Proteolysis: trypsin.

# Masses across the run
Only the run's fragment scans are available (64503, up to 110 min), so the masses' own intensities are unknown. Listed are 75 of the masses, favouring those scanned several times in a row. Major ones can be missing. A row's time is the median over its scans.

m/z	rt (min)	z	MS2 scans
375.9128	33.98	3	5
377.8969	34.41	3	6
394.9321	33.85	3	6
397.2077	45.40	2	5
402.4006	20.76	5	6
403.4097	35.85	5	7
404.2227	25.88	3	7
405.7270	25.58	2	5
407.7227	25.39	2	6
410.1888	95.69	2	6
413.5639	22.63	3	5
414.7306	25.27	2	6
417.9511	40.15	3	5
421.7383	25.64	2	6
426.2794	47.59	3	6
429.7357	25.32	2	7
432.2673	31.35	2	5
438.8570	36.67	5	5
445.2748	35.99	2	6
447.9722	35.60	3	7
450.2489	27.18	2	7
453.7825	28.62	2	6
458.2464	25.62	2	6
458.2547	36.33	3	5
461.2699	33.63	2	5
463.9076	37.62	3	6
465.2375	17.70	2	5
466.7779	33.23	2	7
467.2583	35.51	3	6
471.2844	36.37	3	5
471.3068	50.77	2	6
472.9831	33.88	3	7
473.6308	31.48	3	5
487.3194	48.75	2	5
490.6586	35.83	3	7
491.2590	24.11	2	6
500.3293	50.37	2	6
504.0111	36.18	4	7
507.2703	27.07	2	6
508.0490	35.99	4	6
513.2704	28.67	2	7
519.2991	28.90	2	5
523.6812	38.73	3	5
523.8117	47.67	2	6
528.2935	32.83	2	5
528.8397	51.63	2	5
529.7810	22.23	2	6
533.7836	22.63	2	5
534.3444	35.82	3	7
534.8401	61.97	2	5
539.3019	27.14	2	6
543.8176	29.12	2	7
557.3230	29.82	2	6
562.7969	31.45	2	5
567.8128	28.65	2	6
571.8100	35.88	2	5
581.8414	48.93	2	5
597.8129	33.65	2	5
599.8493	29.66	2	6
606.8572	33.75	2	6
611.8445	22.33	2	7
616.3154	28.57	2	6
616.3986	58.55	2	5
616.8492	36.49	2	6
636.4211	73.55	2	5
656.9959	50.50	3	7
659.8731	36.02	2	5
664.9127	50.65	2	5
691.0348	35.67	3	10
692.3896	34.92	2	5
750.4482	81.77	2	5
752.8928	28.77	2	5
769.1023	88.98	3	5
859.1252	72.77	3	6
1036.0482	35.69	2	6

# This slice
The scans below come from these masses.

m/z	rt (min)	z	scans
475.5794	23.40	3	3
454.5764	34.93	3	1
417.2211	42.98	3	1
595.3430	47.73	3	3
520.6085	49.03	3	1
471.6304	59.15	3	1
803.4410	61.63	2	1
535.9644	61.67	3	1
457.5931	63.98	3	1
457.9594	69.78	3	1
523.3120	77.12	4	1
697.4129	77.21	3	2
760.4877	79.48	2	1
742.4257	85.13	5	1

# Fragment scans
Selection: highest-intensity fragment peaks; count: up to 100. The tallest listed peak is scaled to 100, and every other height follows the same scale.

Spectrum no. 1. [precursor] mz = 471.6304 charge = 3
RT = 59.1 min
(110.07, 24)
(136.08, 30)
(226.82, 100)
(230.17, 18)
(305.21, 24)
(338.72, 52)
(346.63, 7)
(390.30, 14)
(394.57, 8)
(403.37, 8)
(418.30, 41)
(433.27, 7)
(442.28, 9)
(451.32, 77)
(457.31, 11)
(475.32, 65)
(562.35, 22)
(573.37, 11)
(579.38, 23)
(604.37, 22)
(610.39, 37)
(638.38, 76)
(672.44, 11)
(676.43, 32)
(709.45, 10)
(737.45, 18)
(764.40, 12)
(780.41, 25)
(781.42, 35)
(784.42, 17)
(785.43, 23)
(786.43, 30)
Top candidate: [TMTpro]-IGYVPQK[TMTpro], probability 0.99
Peaks accounted for:
- 451.32: y1
- 579.38: y2
- 676.43: y3
- 338.72: y3^2
- 418.30: b1
- 475.32: b2
- 638.38: b3
- 737.45: b4
- 562.35: y2-17
- 457.31: b2-18
- 390.30: a1
- 610.39: a3
- 709.45: a4
- 136.08: Y immonium
- 305.21: cleaved tag

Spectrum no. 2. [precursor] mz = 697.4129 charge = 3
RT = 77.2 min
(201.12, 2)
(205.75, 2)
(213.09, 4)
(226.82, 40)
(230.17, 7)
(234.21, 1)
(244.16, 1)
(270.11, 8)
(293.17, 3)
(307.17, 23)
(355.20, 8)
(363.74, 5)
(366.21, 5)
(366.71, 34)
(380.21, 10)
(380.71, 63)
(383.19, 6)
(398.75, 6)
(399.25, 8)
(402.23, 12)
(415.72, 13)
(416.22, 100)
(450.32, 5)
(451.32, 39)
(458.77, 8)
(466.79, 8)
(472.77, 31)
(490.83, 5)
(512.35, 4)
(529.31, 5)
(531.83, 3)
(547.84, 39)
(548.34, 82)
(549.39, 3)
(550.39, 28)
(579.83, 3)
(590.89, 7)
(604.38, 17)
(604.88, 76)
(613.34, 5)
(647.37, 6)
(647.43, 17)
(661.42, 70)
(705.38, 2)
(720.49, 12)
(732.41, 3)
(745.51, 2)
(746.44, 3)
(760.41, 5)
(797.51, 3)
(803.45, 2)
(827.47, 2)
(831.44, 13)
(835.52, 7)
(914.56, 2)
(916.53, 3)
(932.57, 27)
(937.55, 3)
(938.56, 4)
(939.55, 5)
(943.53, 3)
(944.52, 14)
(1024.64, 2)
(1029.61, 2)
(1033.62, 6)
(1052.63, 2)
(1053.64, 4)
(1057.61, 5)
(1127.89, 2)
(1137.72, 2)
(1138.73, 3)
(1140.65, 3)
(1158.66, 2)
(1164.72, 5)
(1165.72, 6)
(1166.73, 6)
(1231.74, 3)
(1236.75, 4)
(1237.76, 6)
Top candidate: [TMTpro]-HGNFALLTPDGLVK[TMTpro], probability 0.99
Peaks accounted for:
- 451.32: y1
- 550.39: y2
- 720.49: y4
- 835.52: y5
- 932.57: y6
- 466.79: y6^2
- 1033.62: y7
- 613.34: b3
- 307.17: b3^2
- 760.41: b4
- 380.71: b4^2
- 831.44: b5
- 416.22: b5^2
- 944.52: b6
- 472.77: b6^2
- 1057.61: b7
- 529.31: b7^2
- 1158.66: b8
- 579.83: b8^2
- 914.56: y6-18
- 1140.65: b8-18
- 705.38: b11-18^2
- 732.41: a4
- 803.45: a5
- 916.53: a6
- 1029.61: a7
- 213.09: PD internal
- 270.11: PDG internal
- 383.19: PDGL internal

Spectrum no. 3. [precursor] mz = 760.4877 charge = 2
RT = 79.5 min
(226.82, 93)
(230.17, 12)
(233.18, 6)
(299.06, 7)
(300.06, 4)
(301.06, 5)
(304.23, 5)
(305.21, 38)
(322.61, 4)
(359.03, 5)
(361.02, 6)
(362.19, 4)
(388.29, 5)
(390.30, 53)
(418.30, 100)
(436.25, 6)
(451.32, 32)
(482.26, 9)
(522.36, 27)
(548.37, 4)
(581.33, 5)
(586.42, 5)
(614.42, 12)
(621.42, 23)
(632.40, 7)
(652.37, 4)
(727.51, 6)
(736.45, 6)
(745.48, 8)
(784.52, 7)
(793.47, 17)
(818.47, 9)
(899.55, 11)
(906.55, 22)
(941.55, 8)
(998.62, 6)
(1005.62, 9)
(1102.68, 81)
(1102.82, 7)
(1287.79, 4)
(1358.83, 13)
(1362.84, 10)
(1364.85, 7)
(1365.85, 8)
Top candidate: [TMTpro]-IPVLGDVAK[TMTpro], probability 0.99
Peaks accounted for:
- 451.32: y1
- 522.36: y2
- 621.42: y3
- 736.45: y4
- 793.47: y5
- 906.55: y6
- 1005.62: y7
- 1102.68: y8
- 418.30: b1
- 614.42: b3
- 727.51: b4
- 784.52: b5
- 899.55: b6
- 998.62: b7
- 390.30: a1
- 586.42: a3
- 482.26: PVLGD internal
- 581.33: PVLGDV internal
- 305.21: cleaved tag

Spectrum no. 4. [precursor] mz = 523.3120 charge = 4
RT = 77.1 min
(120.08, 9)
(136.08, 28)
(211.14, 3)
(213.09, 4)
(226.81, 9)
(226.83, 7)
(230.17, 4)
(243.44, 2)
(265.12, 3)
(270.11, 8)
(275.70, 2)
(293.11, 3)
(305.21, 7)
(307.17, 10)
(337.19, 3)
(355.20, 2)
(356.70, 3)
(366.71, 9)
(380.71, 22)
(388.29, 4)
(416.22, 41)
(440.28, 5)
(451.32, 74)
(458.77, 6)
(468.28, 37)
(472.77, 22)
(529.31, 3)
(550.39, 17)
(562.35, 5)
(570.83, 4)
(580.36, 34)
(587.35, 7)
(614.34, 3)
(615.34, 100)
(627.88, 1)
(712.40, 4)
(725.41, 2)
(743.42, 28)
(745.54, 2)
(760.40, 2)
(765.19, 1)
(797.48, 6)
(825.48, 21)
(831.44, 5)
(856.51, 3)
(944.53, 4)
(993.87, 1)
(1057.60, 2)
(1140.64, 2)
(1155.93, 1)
Same neutral mass as scan 2, at another charge and at about the same time. Shared peaks include that scan's b5, b5^2, b6, b6^2, b7, b7^2, y1 and y2.
Top candidate: [TMTpro]-HGNFALLTPDGLVK[TMTpro], probability 0.99
Peaks accounted for:
- 451.32: y1
- 550.39: y2
- 275.70: y2^2
- 307.17: b3^2
- 760.40: b4
- 380.71: b4^2
- 831.44: b5
- 416.22: b5^2
- 944.53: b6
- 472.77: b6^2
- 1057.60: b7
- 529.31: b7^2
- 1140.64: b8-18
- 570.83: b8-18^2
- 270.11: PDG internal
- 120.08: F immonium
- 305.21: cleaved tag

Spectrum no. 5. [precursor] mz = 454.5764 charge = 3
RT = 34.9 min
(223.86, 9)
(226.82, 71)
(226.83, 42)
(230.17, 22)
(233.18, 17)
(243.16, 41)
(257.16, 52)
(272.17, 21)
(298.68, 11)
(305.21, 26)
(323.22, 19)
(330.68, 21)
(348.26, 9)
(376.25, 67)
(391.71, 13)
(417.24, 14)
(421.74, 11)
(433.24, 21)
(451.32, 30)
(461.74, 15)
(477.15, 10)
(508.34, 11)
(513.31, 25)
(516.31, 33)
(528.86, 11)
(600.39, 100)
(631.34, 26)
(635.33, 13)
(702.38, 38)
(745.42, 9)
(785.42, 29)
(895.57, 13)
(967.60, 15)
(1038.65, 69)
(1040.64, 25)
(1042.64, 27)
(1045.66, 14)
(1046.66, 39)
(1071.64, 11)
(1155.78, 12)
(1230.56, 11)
Top candidate: [TMTpro]-AHM[Oxidation]ADVLER, probability 0.99
Peaks accounted for:
- 417.24: y3
- 516.31: y4
- 631.34: y5
- 702.38: y6
- 376.25: b1
- 513.31: b2
- 257.16: b2^2
- 330.68: b3^2
- 785.42: y7-64
- 348.26: a1
- 433.24: prec-64^3
- 305.21: cleaved tag

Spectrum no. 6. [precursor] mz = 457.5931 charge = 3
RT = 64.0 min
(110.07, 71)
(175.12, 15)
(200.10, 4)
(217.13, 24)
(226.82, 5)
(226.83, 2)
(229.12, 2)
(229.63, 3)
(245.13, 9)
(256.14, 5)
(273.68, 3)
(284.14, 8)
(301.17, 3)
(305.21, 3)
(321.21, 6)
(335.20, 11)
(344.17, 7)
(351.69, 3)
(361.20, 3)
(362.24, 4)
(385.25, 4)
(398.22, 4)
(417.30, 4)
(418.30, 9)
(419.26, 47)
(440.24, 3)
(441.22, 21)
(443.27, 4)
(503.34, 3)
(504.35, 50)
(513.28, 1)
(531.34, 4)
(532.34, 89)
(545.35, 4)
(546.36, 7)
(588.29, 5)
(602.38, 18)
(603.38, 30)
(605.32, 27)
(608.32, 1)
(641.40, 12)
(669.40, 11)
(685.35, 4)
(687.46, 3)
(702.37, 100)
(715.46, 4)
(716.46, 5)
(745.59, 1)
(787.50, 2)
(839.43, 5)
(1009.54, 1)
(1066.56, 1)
Top candidate: [TMTpro]-GGLHPFPWR, probability 0.99
Peaks accounted for:
- 175.12: y1
- 361.20: y2
- 229.63: y3^2
- 605.32: y4
- 702.37: y5
- 351.69: y5^2
- 839.43: y6
- 1009.54: y8
- 362.24: b1
- 419.26: b2
- 532.34: b3
- 669.40: b4
- 335.20: b4^2
- 344.17: y2-17
- 440.24: y3-18
- 441.22: y3-17
- 588.29: y4-17
- 685.35: y5-17
- 504.35: a3
- 641.40: a4
- 217.13: PF-28 internal
- 245.13: PF internal
- 256.14: PW-28 internal
- 284.14: PW internal
- 110.07: H immonium
- 305.21: cleaved tag

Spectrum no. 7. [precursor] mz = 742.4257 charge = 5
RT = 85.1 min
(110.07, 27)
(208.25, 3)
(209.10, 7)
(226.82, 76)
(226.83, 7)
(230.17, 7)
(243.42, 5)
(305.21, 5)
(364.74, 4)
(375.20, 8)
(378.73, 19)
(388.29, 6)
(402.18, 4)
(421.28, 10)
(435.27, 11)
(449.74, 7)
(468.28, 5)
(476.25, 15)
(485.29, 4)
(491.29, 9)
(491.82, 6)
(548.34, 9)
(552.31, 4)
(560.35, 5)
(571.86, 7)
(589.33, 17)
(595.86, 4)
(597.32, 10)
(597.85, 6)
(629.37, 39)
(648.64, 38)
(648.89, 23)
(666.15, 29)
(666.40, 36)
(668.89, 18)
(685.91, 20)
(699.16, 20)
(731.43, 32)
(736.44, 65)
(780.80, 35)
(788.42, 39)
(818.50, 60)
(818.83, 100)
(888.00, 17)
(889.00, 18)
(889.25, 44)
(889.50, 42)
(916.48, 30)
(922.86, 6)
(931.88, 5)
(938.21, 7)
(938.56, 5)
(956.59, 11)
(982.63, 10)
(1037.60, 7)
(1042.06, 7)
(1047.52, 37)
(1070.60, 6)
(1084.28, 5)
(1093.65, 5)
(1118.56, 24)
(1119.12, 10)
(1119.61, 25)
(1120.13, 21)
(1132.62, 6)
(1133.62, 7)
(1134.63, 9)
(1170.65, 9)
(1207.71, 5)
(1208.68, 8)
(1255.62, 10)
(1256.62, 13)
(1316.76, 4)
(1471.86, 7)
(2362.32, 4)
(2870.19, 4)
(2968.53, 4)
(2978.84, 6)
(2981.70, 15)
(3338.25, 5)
Top candidate: [TMTpro]-YEIK[TMTpro]DLTPPK[TMTpro]EILHAMQAQITAER, probability 0.99
Peaks accounted for:
- 375.20: y3
- 476.25: y4
- 589.33: y5
- 788.42: y7
- 916.48: y8
- 1047.52: y9
- 1118.56: y10
- 1255.62: y11
- 1070.60: y16^2
- 1119.12: y17^2
- 468.28: b1
- 597.32: b2
- 571.86: b4^2
- 629.37: b5^2
- 685.91: b6^2
- 1471.86: b7
- 736.44: b7^2
- 780.80: b12^3
- 818.50: b13^3
- 449.74: y8-18^2
- 2981.70: y21-17
- 402.18: AMQA internal
- 435.27: ILHA internal
- 982.63: PPK[TMTpro]EIL internal
- 110.07: H immonium
- 305.21: cleaved tag
- 818.83: b13^3 isotope
- 1256.62: y11 isotope

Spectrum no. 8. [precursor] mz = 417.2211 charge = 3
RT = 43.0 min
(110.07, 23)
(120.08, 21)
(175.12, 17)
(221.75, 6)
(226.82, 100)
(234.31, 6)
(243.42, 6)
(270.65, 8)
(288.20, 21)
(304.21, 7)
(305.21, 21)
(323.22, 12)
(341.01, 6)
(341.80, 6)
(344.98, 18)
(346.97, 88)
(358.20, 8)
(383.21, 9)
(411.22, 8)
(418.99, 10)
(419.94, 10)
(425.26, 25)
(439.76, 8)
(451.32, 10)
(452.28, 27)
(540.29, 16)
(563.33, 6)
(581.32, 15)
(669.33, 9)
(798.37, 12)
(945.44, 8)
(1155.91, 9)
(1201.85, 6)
Top candidate: [TMTpro]-FEEDHLR, probability 0.99
Peaks accounted for:
- 175.12: y1
- 288.20: y2
- 425.26: y3
- 540.29: y4
- 270.65: y4^2
- 669.33: y5
- 798.37: y6
- 452.28: b1
- 581.32: b2
- 411.22: prec-18^3
- 110.07: H immonium
- 120.08: F immonium
- 305.21: cleaved tag

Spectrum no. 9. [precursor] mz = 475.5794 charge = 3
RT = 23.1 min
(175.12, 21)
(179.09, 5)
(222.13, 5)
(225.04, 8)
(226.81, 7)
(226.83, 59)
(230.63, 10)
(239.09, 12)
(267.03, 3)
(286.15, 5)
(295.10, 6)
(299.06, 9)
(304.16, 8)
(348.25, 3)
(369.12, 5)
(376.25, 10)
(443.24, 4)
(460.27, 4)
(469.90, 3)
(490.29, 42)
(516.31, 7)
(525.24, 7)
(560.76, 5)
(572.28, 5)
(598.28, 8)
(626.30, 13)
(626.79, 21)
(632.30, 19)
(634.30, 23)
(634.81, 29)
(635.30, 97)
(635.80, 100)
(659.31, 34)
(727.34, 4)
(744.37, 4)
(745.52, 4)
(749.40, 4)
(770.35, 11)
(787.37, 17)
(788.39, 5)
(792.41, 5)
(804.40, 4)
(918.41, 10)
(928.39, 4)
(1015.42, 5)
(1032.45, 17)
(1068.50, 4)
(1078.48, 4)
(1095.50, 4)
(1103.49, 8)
Top candidate: [TMTpro]-ANMQSERER, probability 0.99
Peaks accounted for:
- 175.12: y1
- 304.16: y2
- 460.27: y3
- 230.63: y3^2
- 804.40: y6
- 525.24: y8^2
- 376.25: b1
- 490.29: b2
- 749.40: b4
- 286.15: y2-18
- 443.24: y3-17
- 572.28: y4-17
- 659.31: y5-17
- 787.37: y6-17
- 918.41: y7-17
- 1032.45: y8-17
- 348.25: a1
- 469.90: prec-17^3

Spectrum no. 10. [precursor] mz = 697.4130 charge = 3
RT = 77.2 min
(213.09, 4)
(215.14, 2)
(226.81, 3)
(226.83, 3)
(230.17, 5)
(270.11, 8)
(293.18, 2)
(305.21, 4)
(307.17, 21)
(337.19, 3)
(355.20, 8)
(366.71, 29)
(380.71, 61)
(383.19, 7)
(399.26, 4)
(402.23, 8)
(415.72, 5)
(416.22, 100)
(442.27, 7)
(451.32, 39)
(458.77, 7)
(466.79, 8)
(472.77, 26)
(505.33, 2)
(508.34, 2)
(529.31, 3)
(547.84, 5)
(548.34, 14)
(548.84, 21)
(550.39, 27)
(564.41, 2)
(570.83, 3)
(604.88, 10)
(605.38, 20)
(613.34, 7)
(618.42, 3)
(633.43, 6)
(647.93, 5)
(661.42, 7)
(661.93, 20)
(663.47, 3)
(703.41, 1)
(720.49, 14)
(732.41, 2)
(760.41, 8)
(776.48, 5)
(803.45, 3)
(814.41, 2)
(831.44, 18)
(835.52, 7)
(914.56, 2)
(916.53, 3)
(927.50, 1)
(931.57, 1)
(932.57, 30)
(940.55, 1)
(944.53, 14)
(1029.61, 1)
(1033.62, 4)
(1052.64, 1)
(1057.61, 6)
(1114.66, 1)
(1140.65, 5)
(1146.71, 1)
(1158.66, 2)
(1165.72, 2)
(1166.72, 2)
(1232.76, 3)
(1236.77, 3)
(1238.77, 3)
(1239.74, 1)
Same precursor as scan 2 and at about the same time. Shared peaks include that scan's b8, y1, y2, y4, y5, y6, y6^2 and y7.
Top candidate: [TMTpro]-HGNFALLTPDGLVK[TMTpro], probability 0.99
Peaks accounted for:
- 451.32: y1
- 550.39: y2
- 663.47: y3
- 720.49: y4
- 835.52: y5
- 932.57: y6
- 466.79: y6^2
- 1033.62: y7
- 1146.71: y8
- 442.27: b1
- 613.34: b3
- 307.17: b3^2
- 760.41: b4
- 380.71: b4^2
- 831.44: b5
- 416.22: b5^2
- 944.53: b6
- 472.77: b6^2
- 1057.61: b7
- 529.31: b7^2
- 1158.66: b8
- 914.56: y6-18
- 814.41: b5-17
- 927.50: b6-17
- 1140.65: b8-18
- 570.83: b8-18^2
- 732.41: a4
- 803.45: a5
- 916.53: a6
- 1029.61: a7
- 213.09: PD internal
- 215.14: LT internal
- 270.11: PDG internal
- 383.19: PDGL internal
- 305.21: cleaved tag

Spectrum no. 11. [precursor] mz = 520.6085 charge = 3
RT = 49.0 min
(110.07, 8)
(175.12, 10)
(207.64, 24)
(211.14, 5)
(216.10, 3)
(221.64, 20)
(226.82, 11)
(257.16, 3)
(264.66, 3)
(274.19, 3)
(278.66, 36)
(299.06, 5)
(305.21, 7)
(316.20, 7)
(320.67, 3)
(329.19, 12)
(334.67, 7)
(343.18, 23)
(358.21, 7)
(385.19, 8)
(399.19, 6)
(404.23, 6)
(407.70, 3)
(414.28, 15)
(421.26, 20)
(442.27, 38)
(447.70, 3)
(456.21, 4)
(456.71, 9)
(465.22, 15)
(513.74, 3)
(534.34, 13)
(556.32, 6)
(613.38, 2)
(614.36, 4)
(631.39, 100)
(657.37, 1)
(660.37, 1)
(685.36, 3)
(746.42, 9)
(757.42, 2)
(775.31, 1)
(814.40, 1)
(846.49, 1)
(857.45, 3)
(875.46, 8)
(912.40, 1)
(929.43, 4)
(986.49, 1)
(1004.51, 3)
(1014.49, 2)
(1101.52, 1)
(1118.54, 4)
Top candidate: [TMTpro]-HNEEDPIFVR, probability 0.99
Peaks accounted for:
- 175.12: y1
- 274.19: y2
- 421.26: y3
- 534.34: y4
- 631.39: y5
- 316.20: y5^2
- 746.42: y6
- 875.46: y7
- 1004.51: y8
- 1118.54: y9
- 442.27: b1
- 221.64: b1^2
- 556.32: b2
- 278.66: b2^2
- 685.36: b3
- 343.18: b3^2
- 814.40: b4
- 407.70: b4^2
- 929.43: b5
- 465.22: b5^2
- 513.74: b6^2
- 257.16: y2-17
- 404.23: y3-17
- 614.36: y5-17
- 857.45: y7-18
- 986.49: y8-18
- 1101.52: y9-17
- 334.67: b3-17^2
- 399.19: b4-17^2
- 912.40: b5-17
- 456.21: b5-18^2
- 456.71: b5-17^2
- 414.28: a1
- 657.37: a3
- 211.14: PI internal
- 358.21: PIF internal
- 110.07: H immonium
- 305.21: cleaved tag

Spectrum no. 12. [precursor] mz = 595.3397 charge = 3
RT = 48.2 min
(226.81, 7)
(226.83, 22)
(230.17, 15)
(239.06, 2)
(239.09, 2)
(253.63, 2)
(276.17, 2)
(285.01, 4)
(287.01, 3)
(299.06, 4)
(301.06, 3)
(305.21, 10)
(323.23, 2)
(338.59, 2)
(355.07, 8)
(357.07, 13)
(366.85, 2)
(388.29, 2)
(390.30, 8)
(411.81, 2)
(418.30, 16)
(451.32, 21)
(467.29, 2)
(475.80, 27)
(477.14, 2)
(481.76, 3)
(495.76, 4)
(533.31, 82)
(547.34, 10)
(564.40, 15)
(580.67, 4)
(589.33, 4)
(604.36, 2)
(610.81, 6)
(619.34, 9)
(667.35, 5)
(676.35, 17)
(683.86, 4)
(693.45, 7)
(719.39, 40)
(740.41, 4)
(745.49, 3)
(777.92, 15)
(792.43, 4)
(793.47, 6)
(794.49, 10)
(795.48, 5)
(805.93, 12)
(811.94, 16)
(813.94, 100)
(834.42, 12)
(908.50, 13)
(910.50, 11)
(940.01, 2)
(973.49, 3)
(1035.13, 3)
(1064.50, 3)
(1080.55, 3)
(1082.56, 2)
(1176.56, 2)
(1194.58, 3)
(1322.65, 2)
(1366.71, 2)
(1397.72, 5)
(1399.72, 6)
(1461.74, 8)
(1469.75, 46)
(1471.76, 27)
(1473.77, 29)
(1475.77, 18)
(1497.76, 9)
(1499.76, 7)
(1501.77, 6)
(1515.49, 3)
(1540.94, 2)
Top candidate: [TMTpro]-IEGDDRTELK[TMTpro], probability 0.99
Peaks accounted for:
- 451.32: y1
- 564.40: y2
- 693.45: y3
- 794.49: y4
- 475.80: y5^2
- 533.31: y6^2
- 619.34: y8^2
- 1366.71: y9
- 683.86: y9^2
- 418.30: b1
- 547.34: b2
- 604.36: b3
- 719.39: b4
- 834.42: b5
- 495.76: b6^2
- 610.81: b8^2
- 667.35: b9^2
- 467.29: y5-17^2
- 973.49: b6-17
- 390.30: a1
- 589.33: prec-18^3
- 305.21: cleaved tag

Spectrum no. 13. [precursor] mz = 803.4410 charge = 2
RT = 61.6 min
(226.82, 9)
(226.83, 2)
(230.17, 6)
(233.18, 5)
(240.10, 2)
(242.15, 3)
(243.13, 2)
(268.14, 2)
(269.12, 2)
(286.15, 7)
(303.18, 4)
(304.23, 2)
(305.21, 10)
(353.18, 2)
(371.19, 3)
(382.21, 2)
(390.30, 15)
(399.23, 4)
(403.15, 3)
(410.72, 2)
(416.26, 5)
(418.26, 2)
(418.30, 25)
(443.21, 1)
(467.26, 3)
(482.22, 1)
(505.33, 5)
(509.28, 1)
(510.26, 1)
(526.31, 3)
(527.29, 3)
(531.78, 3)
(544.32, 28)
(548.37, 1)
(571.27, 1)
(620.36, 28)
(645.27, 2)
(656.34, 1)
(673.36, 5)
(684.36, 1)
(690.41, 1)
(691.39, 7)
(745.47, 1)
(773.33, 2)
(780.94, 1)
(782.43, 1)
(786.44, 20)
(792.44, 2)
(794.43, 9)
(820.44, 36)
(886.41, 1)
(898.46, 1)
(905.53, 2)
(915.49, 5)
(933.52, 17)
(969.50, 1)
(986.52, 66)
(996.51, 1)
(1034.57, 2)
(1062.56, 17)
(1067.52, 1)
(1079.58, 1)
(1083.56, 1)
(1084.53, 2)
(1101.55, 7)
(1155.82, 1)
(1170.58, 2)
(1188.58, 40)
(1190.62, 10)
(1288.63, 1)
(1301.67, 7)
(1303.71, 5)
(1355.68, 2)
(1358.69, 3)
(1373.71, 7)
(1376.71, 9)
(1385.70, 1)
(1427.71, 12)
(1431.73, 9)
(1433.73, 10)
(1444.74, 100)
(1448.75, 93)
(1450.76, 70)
Top candidate: [TMTpro]-ISDAEIEQLQR, probability 0.99
Peaks accounted for:
- 303.18: y2
- 416.26: y3
- 544.32: y4
- 673.36: y5
- 786.44: y6
- 915.49: y7
- 986.52: y8
- 1101.55: y9
- 1188.58: y10
- 418.30: b1
- 505.33: b2
- 620.36: b3
- 691.39: b4
- 820.44: b5
- 933.52: b6
- 1062.56: b7
- 1190.62: b8
- 1303.71: b9
- 286.15: y2-17
- 399.23: y3-17
- 526.31: y4-18
- 527.29: y4-17
- 656.34: y5-17
- 898.46: y7-17
- 969.50: y8-17
- 1084.53: y9-17
- 1170.58: y10-18
- 390.30: a1
- 792.44: a5
- 905.53: a6
- 1034.57: a7
- 794.43: prec-18^2
- 242.15: QL internal
- 243.13: EI internal
- 353.18: IEQ-18 internal
- 371.19: IEQ internal
- 403.15: SDAE internal
- 443.21: AEIE internal
- 305.21: cleaved tag

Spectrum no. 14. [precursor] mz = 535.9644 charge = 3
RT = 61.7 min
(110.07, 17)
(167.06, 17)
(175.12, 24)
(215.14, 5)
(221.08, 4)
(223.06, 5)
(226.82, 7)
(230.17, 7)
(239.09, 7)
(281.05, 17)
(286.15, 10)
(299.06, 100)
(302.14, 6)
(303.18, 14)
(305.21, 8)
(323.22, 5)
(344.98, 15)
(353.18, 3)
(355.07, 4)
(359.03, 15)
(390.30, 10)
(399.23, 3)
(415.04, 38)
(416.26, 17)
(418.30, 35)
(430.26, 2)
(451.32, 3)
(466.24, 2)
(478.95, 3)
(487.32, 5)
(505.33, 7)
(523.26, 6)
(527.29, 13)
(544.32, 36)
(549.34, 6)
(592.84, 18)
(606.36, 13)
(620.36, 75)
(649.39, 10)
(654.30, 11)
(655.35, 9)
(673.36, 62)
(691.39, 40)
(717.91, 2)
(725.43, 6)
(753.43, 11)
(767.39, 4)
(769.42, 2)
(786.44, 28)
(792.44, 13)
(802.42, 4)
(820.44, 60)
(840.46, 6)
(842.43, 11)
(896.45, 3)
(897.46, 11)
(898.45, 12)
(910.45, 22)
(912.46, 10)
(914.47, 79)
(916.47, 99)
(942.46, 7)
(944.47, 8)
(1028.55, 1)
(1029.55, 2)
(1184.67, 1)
Same neutral mass as scan 13, at another charge and at about the same time. The peaks in common include that scan's b3, b4, b5, y2, y3, y4, y5 and y6.
Top candidate: [TMTpro]-ISDAEIEQLQR, probability 0.99
Peaks accounted for:
- 175.12: y1
- 303.18: y2
- 416.26: y3
- 544.32: y4
- 673.36: y5
- 786.44: y6
- 418.30: b1
- 505.33: b2
- 620.36: b3
- 691.39: b4
- 820.44: b5
- 286.15: y2-17
- 399.23: y3-17
- 527.29: y4-17
- 655.35: y5-18
- 769.42: y6-17
- 487.32: b2-18
- 802.42: b5-18
- 390.30: a1
- 792.44: a5
- 305.21: cleaved tag

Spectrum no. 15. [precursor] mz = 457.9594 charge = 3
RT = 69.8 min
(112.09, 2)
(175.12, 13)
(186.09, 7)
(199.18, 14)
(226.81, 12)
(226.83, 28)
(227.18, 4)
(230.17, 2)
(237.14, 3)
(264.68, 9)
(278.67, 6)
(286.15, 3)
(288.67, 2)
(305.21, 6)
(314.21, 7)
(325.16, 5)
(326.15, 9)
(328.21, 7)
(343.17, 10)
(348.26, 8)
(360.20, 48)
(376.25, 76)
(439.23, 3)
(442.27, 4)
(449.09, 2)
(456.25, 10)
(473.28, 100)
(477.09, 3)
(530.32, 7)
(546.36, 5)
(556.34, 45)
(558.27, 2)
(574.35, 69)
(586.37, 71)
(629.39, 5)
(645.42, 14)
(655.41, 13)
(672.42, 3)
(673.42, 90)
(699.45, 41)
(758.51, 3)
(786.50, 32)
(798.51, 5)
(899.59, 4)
Top candidate: [TMTpro]-APTVLIIGQR, probability 0.99
Peaks accounted for:
- 175.12: y1
- 360.20: y3
- 473.28: y4
- 237.14: y4^2
- 586.37: y5
- 699.45: y6
- 798.51: y7
- 376.25: b1
- 574.35: b3
- 673.42: b4
- 786.50: b5
- 899.59: b6
- 286.15: y2-17
- 343.17: y3-17
- 456.25: y4-17
- 556.34: b3-18
- 655.41: b4-18
- 348.26: a1
- 546.36: a3
- 645.42: a4
- 758.51: a5
- 186.09: GQ internal
- 199.18: LI-28 internal
- 227.18: LI internal
- 112.09: R-17 immonium
- 305.21: cleaved tag

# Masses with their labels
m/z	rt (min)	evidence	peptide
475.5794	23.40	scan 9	[TMTpro]-ANMQSERER
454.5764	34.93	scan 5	[TMTpro]-AHM[Oxidation]ADVLER
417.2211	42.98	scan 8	[TMTpro]-FEEDHLR
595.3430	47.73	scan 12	[TMTpro]-IEGDDRTELK[TMTpro]
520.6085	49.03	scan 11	[TMTpro]-HNEEDPIFVR
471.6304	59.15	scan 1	[TMTpro]-IGYVPQK[TMTpro]
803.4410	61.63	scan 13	[TMTpro]-ISDAEIEQLQR
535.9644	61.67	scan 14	[TMTpro]-ISDAEIEQLQR
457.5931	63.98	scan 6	[TMTpro]-GGLHPFPWR
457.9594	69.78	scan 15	[TMTpro]-APTVLIIGQR
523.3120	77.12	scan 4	[TMTpro]-HGNFALLTPDGLVK[TMTpro]
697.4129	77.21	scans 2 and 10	[TMTpro]-HGNFALLTPDGLVK[TMTpro]
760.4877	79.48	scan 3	[TMTpro]-IPVLGDVAK[TMTpro]
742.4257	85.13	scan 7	[TMTpro]-YEIK[TMTpro]DLTPPK[TMTpro]EILHAMQAQITAER